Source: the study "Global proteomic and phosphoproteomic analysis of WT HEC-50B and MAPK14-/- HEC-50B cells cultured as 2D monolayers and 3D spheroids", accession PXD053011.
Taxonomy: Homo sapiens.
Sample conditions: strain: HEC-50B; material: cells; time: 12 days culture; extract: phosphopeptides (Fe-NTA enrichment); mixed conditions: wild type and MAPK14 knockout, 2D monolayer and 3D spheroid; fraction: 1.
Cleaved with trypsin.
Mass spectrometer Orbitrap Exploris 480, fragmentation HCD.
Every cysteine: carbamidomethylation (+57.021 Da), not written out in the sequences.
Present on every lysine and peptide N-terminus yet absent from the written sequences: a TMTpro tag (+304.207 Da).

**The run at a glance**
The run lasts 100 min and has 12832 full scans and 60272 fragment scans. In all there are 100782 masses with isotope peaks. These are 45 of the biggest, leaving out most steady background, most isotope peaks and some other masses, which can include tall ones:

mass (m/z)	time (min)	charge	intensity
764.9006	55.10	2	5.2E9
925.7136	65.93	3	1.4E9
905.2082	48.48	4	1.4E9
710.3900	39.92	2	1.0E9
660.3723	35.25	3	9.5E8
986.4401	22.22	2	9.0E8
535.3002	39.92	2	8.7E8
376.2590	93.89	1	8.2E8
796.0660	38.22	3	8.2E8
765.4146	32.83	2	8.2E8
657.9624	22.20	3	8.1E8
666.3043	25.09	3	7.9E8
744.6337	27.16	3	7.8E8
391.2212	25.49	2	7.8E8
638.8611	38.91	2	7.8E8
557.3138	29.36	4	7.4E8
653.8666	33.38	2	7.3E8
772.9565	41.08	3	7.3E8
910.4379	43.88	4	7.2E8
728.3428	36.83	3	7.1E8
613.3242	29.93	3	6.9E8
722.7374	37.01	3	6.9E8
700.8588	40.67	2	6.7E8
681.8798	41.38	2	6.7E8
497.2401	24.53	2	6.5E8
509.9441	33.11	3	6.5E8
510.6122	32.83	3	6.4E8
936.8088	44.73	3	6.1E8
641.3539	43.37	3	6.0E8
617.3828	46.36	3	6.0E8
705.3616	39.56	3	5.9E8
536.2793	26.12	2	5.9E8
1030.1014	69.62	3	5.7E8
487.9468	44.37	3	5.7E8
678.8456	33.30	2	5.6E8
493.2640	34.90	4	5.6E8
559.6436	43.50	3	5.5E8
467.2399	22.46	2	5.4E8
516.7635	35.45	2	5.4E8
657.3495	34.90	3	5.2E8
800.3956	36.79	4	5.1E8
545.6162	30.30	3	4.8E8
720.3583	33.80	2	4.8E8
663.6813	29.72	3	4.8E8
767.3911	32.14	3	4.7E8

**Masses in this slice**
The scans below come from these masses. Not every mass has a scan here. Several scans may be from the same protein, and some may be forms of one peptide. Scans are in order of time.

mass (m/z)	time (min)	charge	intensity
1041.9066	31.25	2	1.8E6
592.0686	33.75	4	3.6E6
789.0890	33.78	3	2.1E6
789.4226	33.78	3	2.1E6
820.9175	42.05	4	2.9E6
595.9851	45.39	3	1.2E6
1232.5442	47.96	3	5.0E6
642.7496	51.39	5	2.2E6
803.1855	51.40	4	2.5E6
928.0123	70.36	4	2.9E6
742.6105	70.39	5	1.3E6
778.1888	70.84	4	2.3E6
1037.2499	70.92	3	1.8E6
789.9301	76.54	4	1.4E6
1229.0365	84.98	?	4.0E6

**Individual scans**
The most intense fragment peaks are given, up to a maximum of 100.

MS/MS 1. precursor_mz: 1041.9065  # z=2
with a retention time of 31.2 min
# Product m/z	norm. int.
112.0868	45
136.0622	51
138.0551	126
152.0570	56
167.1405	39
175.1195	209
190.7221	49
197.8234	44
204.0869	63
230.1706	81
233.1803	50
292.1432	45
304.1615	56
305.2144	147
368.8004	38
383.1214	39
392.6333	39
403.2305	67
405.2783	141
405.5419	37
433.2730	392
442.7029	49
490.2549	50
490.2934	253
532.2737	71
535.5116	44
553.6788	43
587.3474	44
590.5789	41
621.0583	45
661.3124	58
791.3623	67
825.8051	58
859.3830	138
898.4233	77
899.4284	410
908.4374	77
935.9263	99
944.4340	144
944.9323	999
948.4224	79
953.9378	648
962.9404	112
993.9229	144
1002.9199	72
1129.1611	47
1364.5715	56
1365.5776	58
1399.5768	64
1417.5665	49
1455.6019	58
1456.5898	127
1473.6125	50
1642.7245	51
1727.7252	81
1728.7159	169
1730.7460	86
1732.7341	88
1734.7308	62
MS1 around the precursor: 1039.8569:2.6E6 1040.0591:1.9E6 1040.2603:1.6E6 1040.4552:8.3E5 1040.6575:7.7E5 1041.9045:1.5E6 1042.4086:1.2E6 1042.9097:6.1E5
Peptide: QGPPCS[Phospho]DS[Phospho]EEEVER
How sure: 99%
Protein: Ribosomal RNA-processing protein 8 (RRP8, O43159)
Annotated peaks:
* 175.1195 = y1
* 304.1615 = y2
* 403.2305 = y3
* 532.2737 = y4
* 661.3124 = y5
* 433.2730 = b1
* 490.2934 = b2
* 587.3474 = b3
* 859.3830 = y7-H3PO4
* 405.2783 = a1
* 112.0868 = immonium R-NH3
* 305.2144 = tag ion

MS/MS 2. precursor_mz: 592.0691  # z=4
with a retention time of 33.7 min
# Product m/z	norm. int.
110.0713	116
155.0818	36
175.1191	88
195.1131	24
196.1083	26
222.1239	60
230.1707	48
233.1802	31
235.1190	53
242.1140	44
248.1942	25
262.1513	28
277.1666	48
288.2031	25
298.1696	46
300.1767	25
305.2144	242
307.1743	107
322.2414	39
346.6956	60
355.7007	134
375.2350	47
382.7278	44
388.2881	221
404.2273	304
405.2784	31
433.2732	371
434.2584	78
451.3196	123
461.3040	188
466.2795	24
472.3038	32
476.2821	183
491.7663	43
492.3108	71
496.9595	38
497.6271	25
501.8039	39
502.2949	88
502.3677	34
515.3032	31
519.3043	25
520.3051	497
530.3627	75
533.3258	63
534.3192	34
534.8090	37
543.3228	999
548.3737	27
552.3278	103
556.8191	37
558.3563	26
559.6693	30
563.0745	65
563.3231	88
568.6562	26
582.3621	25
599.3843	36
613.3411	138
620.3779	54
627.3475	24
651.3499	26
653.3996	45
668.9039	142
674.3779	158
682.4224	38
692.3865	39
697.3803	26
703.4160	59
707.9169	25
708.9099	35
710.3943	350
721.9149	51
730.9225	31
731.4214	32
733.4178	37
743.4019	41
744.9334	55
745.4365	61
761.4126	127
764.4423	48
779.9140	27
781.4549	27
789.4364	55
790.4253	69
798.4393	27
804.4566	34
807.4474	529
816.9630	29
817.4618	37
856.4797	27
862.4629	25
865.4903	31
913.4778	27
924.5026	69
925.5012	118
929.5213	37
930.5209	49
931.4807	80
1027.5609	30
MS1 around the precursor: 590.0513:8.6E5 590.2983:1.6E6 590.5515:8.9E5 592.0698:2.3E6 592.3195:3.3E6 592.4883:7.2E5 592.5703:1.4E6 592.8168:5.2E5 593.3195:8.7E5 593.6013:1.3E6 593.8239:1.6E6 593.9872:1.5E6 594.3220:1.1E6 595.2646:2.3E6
Peptide: QSPGSTS[Phospho]PKPPHTLSR
How sure: 99%
Protein: Ribosomal RNA-processing protein 8 (RRP8, O43159)
Annotated peaks:
* 175.1191 = y1
* 262.1513 = y2
* 375.2350 = y3
* 476.2821 = y4
* 613.3411 = y5
* 307.1743 = y5²⁺
* 710.3943 = y6
* 355.7007 = y6²⁺
* 807.4474 = y7
* 404.2273 = y7²⁺
* 620.3779 = y8²⁺
* 668.9039 = y9²⁺
* 433.2732 = b1
* 520.3051 = b2
* 674.3779 = b4
* 761.4126 = b5
* 862.4629 = b6
* 779.9140 = b9²⁺
* 298.1696 = y5-H2O²⁺
* 692.3865 = y6-H2O
* 346.6956 = y6-H2O²⁺
* 789.4364 = y7-H2O
* 790.4253 = y7-NH3
* 703.4160 = y10-H3PO4²⁺
* 502.2949 = b2-H2O
* 743.4019 = b5-H2O
* 931.4807 = b7-H3PO4
* 730.9225 = b9-H3PO4²⁺
* 405.2784 = a1
* 492.3108 = a2
* 733.4178 = a5
* 155.0818 = internal PG
* 195.1131 = internal PP
* 235.1190 = internal PH
* 242.1140 = internal SPG
* 502.3677 = internal PK-CO
* 530.3627 = internal PK
* 110.0713 = immonium H
* 305.2144 = tag ion
* 731.4214 = b9-H3PO4²⁺ M+1

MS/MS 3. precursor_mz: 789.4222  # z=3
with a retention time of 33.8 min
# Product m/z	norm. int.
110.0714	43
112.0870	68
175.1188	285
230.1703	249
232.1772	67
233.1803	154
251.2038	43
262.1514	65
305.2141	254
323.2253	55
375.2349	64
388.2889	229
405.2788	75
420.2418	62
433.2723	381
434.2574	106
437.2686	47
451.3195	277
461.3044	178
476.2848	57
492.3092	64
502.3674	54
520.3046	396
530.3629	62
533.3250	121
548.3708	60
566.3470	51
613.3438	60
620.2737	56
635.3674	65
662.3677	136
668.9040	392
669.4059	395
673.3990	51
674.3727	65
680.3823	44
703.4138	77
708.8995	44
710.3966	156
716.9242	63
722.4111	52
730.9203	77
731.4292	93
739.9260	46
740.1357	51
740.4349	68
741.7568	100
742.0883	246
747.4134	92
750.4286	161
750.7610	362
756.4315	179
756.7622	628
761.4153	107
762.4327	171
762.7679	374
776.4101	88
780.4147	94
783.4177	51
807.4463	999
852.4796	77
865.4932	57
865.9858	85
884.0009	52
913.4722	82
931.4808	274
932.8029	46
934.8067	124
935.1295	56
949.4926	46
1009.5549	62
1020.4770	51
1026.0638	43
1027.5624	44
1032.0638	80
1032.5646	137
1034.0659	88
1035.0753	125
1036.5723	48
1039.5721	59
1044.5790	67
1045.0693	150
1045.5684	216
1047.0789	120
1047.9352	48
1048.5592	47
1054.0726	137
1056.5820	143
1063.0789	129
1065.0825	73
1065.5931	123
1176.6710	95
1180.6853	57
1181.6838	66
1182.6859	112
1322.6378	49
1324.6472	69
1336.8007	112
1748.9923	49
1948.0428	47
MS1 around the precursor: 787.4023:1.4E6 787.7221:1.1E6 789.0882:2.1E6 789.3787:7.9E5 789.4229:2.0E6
Peptide: QSPGSTS[Phospho]PKPPHTLSR picked at isotope +1
How sure: 95%
Protein: Ribosomal RNA-processing protein 8 (RRP8, O43159)
Annotated peaks:
* 175.1188 = y1
* 262.1514 = y2
* 375.2349 = y3
* 476.2848 = y4
* 613.3438 = y5
* 710.3966 = y6
* 807.4463 = y7
* 1336.8007 = y9
* 668.9040 = y9²⁺
* 433.2723 = b1
* 520.3046 = b2
* 674.3727 = b4
* 761.4153 = b5
* 703.4138 = y10-H3PO4²⁺
* 931.4808 = b7-H3PO4
* 730.9203 = b9-H3PO4²⁺
* 1047.0789 = b15-H3PO4²⁺
* 405.2788 = a1
* 492.3092 = a2
* 756.4315 = parent-H3PO4³⁺
* 783.4177 = parent-NH3³⁺
* 110.0714 = immonium H
* 112.0870 = immonium R-NH3
* 305.2141 = tag ion
* 669.4059 = y9²⁺ M+1
* 756.7622 = parent-H3PO4³⁺ M+1

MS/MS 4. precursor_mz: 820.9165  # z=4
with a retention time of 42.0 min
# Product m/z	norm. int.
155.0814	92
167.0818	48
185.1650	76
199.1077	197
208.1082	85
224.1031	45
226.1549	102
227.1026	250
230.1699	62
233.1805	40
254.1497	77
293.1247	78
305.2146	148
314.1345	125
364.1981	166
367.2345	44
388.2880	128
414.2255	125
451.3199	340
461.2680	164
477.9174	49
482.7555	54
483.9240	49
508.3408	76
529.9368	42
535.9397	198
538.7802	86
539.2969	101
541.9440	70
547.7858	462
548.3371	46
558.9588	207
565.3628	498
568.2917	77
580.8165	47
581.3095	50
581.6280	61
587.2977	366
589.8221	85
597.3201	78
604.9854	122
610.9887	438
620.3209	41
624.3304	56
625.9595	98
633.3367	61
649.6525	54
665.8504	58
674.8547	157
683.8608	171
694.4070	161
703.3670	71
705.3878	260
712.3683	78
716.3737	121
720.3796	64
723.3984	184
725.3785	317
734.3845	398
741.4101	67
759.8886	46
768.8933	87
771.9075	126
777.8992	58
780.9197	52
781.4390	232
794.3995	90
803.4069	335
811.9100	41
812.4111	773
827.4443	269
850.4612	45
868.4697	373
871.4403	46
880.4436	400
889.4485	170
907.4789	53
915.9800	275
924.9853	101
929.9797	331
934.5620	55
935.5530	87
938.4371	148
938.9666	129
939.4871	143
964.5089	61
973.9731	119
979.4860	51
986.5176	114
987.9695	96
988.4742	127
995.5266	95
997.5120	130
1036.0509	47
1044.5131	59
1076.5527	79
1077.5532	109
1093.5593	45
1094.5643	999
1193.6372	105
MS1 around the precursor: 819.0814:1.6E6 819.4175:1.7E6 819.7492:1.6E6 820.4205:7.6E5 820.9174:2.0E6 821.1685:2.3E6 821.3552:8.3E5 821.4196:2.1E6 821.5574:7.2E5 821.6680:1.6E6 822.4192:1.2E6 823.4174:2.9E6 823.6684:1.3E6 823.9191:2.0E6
Peptide: HRNDHLTSTTSS[Phospho]PGVIVPESSENK
How sure: 75%
Alternatives: HRNDHLTSTTS[Phospho]SPGVIVPESSENK 5%; HRNDHLTS[Phospho]TTSSPGVIVPESSENK 5%
Protein: Geminin (GMNN, O75496)
Annotated peaks under the best match:
* 451.3199 = y1
* 565.3628 = y2
* 694.4070 = y3
* 781.4390 = y4
* 868.4697 = y5
* 997.5120 = y6
* 1094.5643 = y7
* 547.7858 = y7²⁺
* 1193.6372 = y8
* 597.3201 = y8²⁺
* 827.4443 = b4
* 414.2255 = b4²⁺
* 964.5089 = b5
* 482.7555 = b5²⁺
* 539.2969 = b6²⁺
* 589.8221 = b7²⁺
* 633.3367 = b8²⁺
* 683.8608 = b9²⁺
* 734.3845 = b10²⁺
* 777.8992 = b11²⁺
* 938.4371 = b14²⁺
* 625.9595 = b14³⁺
* 987.9695 = b15²⁺
* 1044.5131 = b16²⁺
* 548.3371 = y2-NH3
* 850.4612 = y5-H2O
* 1076.5527 = y7-H2O
* 538.7802 = y7-H2O²⁺
* 723.3984 = y11-NH3²⁺
* 580.8165 = b7-H2O²⁺
* 581.3095 = b7-NH3²⁺
* 624.3304 = b8-H2O²⁺
* 674.8547 = b9-H2O²⁺
* 725.3785 = b10-H2O²⁺
* 768.8933 = b11-H2O²⁺
* 812.4111 = b12-H3PO4²⁺
* 889.4485 = b14-H3PO4²⁺
* 995.5266 = b16-H3PO4²⁺
* 155.0814 = internal PG
* 199.1077 = internal PE-CO
* 227.1026 = internal PE
* 254.1497 = internal PGV
* 314.1345 = internal PES
* 367.2345 = internal PGVI
* 305.2146 = tag ion
* 988.4742 = b15²⁺ M+1

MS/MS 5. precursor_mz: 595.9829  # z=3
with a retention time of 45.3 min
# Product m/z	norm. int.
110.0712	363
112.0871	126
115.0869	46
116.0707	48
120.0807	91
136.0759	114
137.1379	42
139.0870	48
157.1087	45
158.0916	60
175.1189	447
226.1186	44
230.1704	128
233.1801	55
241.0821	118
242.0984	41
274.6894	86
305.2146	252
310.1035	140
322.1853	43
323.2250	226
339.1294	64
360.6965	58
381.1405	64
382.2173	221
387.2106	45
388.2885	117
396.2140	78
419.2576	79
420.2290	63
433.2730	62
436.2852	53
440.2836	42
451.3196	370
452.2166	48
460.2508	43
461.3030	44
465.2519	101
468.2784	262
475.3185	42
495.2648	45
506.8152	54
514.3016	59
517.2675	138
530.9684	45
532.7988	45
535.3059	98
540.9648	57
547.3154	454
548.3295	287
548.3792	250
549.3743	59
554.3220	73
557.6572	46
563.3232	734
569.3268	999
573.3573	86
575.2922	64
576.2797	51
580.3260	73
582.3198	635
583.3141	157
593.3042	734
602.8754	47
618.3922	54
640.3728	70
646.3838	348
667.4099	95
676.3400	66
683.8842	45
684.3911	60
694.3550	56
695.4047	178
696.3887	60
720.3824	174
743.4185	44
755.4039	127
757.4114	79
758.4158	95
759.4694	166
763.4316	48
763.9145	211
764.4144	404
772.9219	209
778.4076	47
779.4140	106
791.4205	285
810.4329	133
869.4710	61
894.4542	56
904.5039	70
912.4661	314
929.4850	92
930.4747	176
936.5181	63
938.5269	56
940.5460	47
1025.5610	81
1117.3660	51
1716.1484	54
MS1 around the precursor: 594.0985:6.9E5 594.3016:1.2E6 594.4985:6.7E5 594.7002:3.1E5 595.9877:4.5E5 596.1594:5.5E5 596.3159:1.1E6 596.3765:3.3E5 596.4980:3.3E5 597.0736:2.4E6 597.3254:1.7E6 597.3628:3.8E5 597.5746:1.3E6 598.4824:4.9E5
Peptide: NQVIPRT[Phospho]PSSFR
How sure: 99%
Protein: Nuclear pore complex protein Nup107 (NUP107, P57740)
Annotated peaks:
* 175.1189 = y1
* 322.1853 = y2
* 593.3042 = y5
* 419.2576 = b1
* 547.3154 = b2
* 646.3838 = b3
* 759.4694 = b4
* 506.8152 = b6²⁺
* 157.1087 = y1-H2O
* 158.0916 = y1-NH3
* 575.2922 = y5-H2O
* 576.2797 = y5-NH3
* 676.3400 = y6-H3PO4
* 465.2519 = y8-H3PO4²⁺
* 548.3295 = b7-H3PO4²⁺
* 640.3728 = b9-H3PO4²⁺
* 618.3922 = a3
* 563.3232 = parent-H3PO4³⁺
* 112.0871 = immonium R-NH3
* 120.0807 = immonium F
* 305.2146 = tag ion

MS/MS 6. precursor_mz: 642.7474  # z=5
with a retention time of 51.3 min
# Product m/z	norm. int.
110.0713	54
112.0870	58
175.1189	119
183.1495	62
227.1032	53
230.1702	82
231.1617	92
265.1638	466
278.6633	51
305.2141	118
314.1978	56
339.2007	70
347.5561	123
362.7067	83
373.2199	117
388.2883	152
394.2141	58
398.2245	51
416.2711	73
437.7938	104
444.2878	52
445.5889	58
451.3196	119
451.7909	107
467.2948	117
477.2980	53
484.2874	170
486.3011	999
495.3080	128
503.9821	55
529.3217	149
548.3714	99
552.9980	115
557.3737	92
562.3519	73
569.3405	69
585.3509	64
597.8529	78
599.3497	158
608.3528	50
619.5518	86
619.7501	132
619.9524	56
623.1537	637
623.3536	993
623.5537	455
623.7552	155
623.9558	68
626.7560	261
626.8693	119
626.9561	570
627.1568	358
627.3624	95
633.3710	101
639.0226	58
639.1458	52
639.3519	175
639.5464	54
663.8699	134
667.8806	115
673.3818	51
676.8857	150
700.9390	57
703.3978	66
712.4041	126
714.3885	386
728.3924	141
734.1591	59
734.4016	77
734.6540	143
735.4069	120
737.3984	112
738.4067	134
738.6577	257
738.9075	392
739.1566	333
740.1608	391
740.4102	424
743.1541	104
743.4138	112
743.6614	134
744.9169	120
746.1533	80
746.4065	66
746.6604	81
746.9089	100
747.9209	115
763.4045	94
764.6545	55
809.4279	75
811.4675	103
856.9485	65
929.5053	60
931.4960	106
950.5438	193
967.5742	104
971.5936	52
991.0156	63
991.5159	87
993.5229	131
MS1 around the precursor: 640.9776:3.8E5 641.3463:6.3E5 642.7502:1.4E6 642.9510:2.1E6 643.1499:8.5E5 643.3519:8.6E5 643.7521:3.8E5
Peptide: RILGSAS[Phospho]PEEEQEKPILDRPTR
How sure: 98%
Protein: SUZ RNA-binding domain-containing (SZRD1, Q7Z422)
Annotated peaks:
* 175.1189 = y1
* 373.2199 = y3
* 529.3217 = y4
* 265.1638 = y4²⁺
* 967.5742 = y8
* 484.2874 = y8²⁺
* 467.2948 = y9³⁺
* 552.9980 = y11³⁺
* 639.0226 = y13³⁺
* 714.3885 = y15³⁺
* 231.1617 = b1²⁺
* 416.2711 = b5²⁺
* 451.7909 = b6²⁺
* 740.4102 = y6-NH3
* 950.5438 = y8-NH3
* 557.3737 = b2-NH3
* 971.5936 = b7-H3PO4
* 486.3011 = b7-H3PO4²⁺
* 599.3497 = b9-H3PO4²⁺
* 663.8699 = b10-H3PO4²⁺
* 728.3924 = b11-H3PO4²⁺
* 856.9485 = b13-H3PO4²⁺
* 623.1537 = parent-H3PO4⁵⁺
* 639.1458 = parent-H2O⁵⁺
* 112.0870 = immonium R-NH3
* 305.2141 = tag ion
* 623.3536 = parent-H3PO4⁵⁺ M+1
* 623.5537 = parent-H3PO4⁵⁺ M+2
* 623.7552 = parent-H3PO4⁵⁺ M+3
* 639.3519 = parent-H2O⁵⁺ M+1

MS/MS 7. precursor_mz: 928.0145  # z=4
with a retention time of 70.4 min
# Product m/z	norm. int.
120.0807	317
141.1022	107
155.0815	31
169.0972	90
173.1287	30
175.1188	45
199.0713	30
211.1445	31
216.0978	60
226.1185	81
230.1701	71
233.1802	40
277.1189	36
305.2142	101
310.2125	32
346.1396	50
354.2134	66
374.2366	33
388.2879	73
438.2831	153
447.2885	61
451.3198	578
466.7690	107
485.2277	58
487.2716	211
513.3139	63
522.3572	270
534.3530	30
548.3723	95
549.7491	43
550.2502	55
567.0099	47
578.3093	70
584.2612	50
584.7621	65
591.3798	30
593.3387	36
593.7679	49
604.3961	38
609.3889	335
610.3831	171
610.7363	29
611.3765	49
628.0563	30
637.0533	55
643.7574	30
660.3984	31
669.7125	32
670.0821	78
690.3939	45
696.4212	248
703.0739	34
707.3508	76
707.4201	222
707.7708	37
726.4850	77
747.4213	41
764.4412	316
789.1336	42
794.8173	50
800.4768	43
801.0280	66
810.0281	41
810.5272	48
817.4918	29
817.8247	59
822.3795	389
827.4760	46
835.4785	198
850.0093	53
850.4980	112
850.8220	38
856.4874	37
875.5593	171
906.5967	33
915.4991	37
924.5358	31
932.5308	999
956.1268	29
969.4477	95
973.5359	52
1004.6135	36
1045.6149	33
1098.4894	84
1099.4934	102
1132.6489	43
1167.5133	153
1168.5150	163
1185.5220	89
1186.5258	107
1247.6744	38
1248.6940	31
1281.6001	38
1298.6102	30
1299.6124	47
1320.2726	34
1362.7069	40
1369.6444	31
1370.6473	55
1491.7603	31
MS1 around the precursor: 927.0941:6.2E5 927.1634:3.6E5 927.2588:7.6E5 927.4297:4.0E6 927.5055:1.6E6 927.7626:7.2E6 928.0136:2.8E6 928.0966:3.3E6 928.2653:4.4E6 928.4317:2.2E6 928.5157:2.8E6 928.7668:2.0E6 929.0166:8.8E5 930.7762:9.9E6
Peptide: S[Phospho]KS[Phospho]PPKVPIVIQDDSLPAGPPPQIR
How sure: 99%
Protein: SUZ RNA-binding domain-containing (SZRD1, Q7Z422)
Annotated peaks:
* 175.1188 = y1
* 513.3139 = y4
* 707.4201 = y6
* 354.2134 = y6²⁺
* 764.4412 = y7
* 835.4785 = y8
* 932.5308 = y9
* 466.7690 = y9²⁺
* 1045.6149 = y10
* 1132.6489 = y11
* 1247.6744 = y12
* 1362.7069 = y13
* 669.7125 = b9³⁺
* 593.3387 = y5-NH3
* 690.3939 = y6-NH3
* 747.4213 = y7-NH3
* 915.4991 = y9-NH3
* 973.5359 = b3-H3PO4
* 487.2716 = b3-H3PO4²⁺
* 800.4768 = b6-H3PO4²⁺
* 850.0093 = b7-H3PO4²⁺
* 1004.6135 = b10-H3PO4²⁺
* 226.1185 = internal PAG
* 310.2125 = internal VPI
* 726.4850 = internal PPKV
* 305.2142 = tag ion

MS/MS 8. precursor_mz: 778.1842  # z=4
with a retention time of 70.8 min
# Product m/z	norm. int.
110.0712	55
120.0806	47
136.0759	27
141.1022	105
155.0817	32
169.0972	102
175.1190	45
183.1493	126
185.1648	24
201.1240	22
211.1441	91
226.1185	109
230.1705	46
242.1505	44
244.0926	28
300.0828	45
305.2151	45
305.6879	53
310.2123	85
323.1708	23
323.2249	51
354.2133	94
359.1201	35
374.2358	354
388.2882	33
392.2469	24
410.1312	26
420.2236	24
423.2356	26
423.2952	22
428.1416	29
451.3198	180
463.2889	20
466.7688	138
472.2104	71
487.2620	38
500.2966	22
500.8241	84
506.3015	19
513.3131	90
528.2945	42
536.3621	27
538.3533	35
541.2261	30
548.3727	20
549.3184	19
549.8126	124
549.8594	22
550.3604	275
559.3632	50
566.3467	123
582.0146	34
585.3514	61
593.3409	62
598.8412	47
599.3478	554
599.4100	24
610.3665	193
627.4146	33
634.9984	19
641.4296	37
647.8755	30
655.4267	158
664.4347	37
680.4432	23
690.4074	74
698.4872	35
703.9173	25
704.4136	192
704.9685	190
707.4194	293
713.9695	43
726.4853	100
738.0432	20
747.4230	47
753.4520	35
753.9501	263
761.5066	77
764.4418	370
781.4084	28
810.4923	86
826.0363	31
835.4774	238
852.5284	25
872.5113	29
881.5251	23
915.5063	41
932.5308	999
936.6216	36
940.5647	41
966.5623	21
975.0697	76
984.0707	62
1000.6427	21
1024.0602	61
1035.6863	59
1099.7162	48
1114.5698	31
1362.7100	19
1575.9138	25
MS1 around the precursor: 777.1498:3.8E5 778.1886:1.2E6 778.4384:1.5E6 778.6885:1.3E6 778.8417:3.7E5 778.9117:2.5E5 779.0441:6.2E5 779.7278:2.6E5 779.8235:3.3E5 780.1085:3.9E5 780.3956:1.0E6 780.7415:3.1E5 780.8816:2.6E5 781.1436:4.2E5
Against scan 7, this peptide measures about 599.32 Da lighter. Recurring here: scan 7's y4, y6, y6²⁺, y7, y8, y9, y9²⁺ and y13.
Peptide: S[Phospho]PPKVPIVIQDDSLPAGPPPQIR
How sure: 90%
Protein: SUZ RNA-binding domain-containing (SZRD1, Q7Z422)
Annotated peaks:
* 175.1190 = y1
* 513.3131 = y4
* 610.3665 = y5
* 305.6879 = y5²⁺
* 707.4194 = y6
* 354.2133 = y6²⁺
* 764.4418 = y7
* 835.4774 = y8
* 932.5308 = y9
* 466.7688 = y9²⁺
* 1362.7100 = y13
* 472.2104 = b1
* 549.8126 = b4²⁺
* 599.3478 = b5²⁺
* 647.8755 = b6²⁺
* 704.4136 = b7²⁺
* 753.9501 = b8²⁺
* 810.4923 = b9²⁺
* 593.3409 = y5-NH3
* 915.5063 = y9-NH3
* 1000.6427 = b4-H3PO4
* 500.8241 = b4-H3PO4²⁺
* 1099.7162 = b5-H3PO4
* 550.3604 = b5-H3PO4²⁺
* 655.4267 = b7-H3PO4²⁺
* 704.9685 = b8-H3PO4²⁺
* 761.5066 = b9-H3PO4²⁺
* 940.5647 = b12-H3PO4²⁺
* 984.0707 = b13-H3PO4²⁺
* 1024.0602 = b13-H2O²⁺
* 141.1022 = internal PA-CO
* 155.0817 = internal GP
* 169.0972 = internal PA
* 183.1493 = internal PI-CO
* 201.1240 = internal SL
* 211.1441 = internal PI
* 226.1185 = internal PQ
* 242.1505 = internal IQ
* 244.0926 = internal QD
* 310.2123 = internal VPI
* 323.1708 = internal PPQ
* 359.1201 = internal QDD
* 420.2236 = internal PPPQ
* 423.2952 = internal PIVI
* 627.4146 = internal PPK
* 726.4853 = internal PPKV
* 936.6216 = internal PPKVPI
* 305.2151 = tag ion

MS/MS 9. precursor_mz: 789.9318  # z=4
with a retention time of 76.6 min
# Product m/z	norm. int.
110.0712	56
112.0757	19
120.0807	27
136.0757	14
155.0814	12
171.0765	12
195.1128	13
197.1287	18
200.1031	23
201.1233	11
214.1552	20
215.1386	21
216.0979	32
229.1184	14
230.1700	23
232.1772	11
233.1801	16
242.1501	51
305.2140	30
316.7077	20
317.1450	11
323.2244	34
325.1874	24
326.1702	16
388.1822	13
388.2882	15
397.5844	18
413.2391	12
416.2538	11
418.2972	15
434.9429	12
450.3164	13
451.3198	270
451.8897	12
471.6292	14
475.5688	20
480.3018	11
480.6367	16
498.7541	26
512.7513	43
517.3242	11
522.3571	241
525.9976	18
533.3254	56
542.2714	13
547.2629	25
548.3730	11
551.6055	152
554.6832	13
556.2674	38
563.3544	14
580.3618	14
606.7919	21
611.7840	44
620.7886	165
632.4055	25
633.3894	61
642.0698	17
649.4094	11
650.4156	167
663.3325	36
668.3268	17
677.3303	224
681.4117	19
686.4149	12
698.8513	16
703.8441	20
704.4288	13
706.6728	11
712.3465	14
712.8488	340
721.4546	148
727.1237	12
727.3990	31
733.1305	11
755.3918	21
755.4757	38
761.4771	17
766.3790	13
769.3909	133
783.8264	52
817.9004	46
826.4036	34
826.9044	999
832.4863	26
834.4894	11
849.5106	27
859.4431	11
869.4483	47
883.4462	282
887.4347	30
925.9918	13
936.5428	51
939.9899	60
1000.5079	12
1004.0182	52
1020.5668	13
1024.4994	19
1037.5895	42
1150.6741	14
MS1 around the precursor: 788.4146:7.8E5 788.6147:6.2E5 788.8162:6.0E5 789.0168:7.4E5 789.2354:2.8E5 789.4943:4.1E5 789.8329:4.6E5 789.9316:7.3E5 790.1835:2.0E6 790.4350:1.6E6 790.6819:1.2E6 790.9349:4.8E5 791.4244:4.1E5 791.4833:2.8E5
Peptide: LDGHCHSELAIDIIQITSQAQAK
How sure: 99%
Protein: Tumor necrosis factor alpha-induced protein 2 (TNFAIP2, Q03169)
Annotated peaks:
* 451.3198 = y1
* 522.3571 = y2
* 650.4156 = y3
* 721.4546 = y4
* 849.5106 = y5
* 936.5428 = y6
* 1037.5895 = y7
* 1150.6741 = y8
* 418.2972 = b1
* 533.3254 = b2
* 727.3990 = b4
* 887.4347 = b5
* 1024.4994 = b6
* 512.7513 = b6²⁺
* 556.2674 = b7²⁺
* 620.7886 = b8²⁺
* 677.3303 = b9²⁺
* 451.8897 = b9³⁺
* 712.8488 = b10²⁺
* 475.5688 = b10³⁺
* 769.3909 = b11²⁺
* 826.9044 = b12²⁺
* 551.6055 = b12³⁺
* 883.4462 = b13²⁺
* 939.9899 = b14²⁺
* 1004.0182 = b15²⁺
* 632.4055 = y3-H2O
* 633.3894 = y3-NH3
* 704.4288 = y4-NH3
* 832.4863 = y5-NH3
* 1020.5668 = y7-NH3
* 547.2629 = b7-H2O²⁺
* 611.7840 = b8-H2O²⁺
* 668.3268 = b9-H2O²⁺
* 703.8441 = b10-H2O²⁺
* 817.9004 = b12-H2O²⁺
* 859.4431 = a5
* 197.1287 = internal IT-H2O
* 200.1031 = internal QA
* 201.1233 = internal ID-CO
* 214.1552 = internal IQ-CO
* 215.1386 = internal IT
* 216.0979 = internal SQ
* 229.1184 = internal ID
* 242.1501 = internal IQ
* 317.1450 = internal TSQ
* 388.1822 = internal TSQA
* 413.2391 = internal LAID
* 110.0712 = immonium H
* 305.2140 = tag ion

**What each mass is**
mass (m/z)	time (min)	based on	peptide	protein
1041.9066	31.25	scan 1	QGPPCS[Phospho]DS[Phospho]EEEVER	RRP8
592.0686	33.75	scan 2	QSPGSTS[Phospho]PKPPHTLSR	RRP8
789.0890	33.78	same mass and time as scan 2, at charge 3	QSPGSTS[Phospho]PKPPHTLSR	RRP8
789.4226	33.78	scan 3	QSPGSTS[Phospho]PKPPHTLSR picked at isotope +1	RRP8
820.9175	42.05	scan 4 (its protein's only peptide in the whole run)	HRNDHLTSTTSS[Phospho]PGVIVPESSENK (site uncertain)	GMNN (rests on one peptide)
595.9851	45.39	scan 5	NQVIPRT[Phospho]PSSFR	NUP107
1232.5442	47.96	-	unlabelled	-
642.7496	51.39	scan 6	RILGSAS[Phospho]PEEEQEKPILDRPTR	SZRD1
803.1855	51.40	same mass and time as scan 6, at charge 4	RILGSAS[Phospho]PEEEQEKPILDRPTR	SZRD1
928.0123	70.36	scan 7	S[Phospho]KS[Phospho]PPKVPIVIQDDSLPAGPPPQIR	SZRD1
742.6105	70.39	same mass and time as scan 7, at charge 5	S[Phospho]KS[Phospho]PPKVPIVIQDDSLPAGPPPQIR	SZRD1
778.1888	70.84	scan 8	S[Phospho]PPKVPIVIQDDSLPAGPPPQIR	SZRD1
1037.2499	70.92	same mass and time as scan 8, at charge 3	S[Phospho]PPKVPIVIQDDSLPAGPPPQIR	SZRD1
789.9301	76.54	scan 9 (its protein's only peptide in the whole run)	LDGHCHSELAIDIIQITSQAQAK	TNFAIP2 (rests on one peptide)
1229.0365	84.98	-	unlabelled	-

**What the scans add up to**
- Scans 1, 2 and 3: 2 peptides of Ribosomal RNA-processing protein 8 (RRP8, O43159). These scans cover residues 99-112 and 170-185 of its 456 residues.
- Scans 6, 7 and 8: 3 peptides of SUZ RNA-binding domain-containing (SZRD1, Q7Z422). These scans cover residues 37-61 and 101-122 of its 152 residues.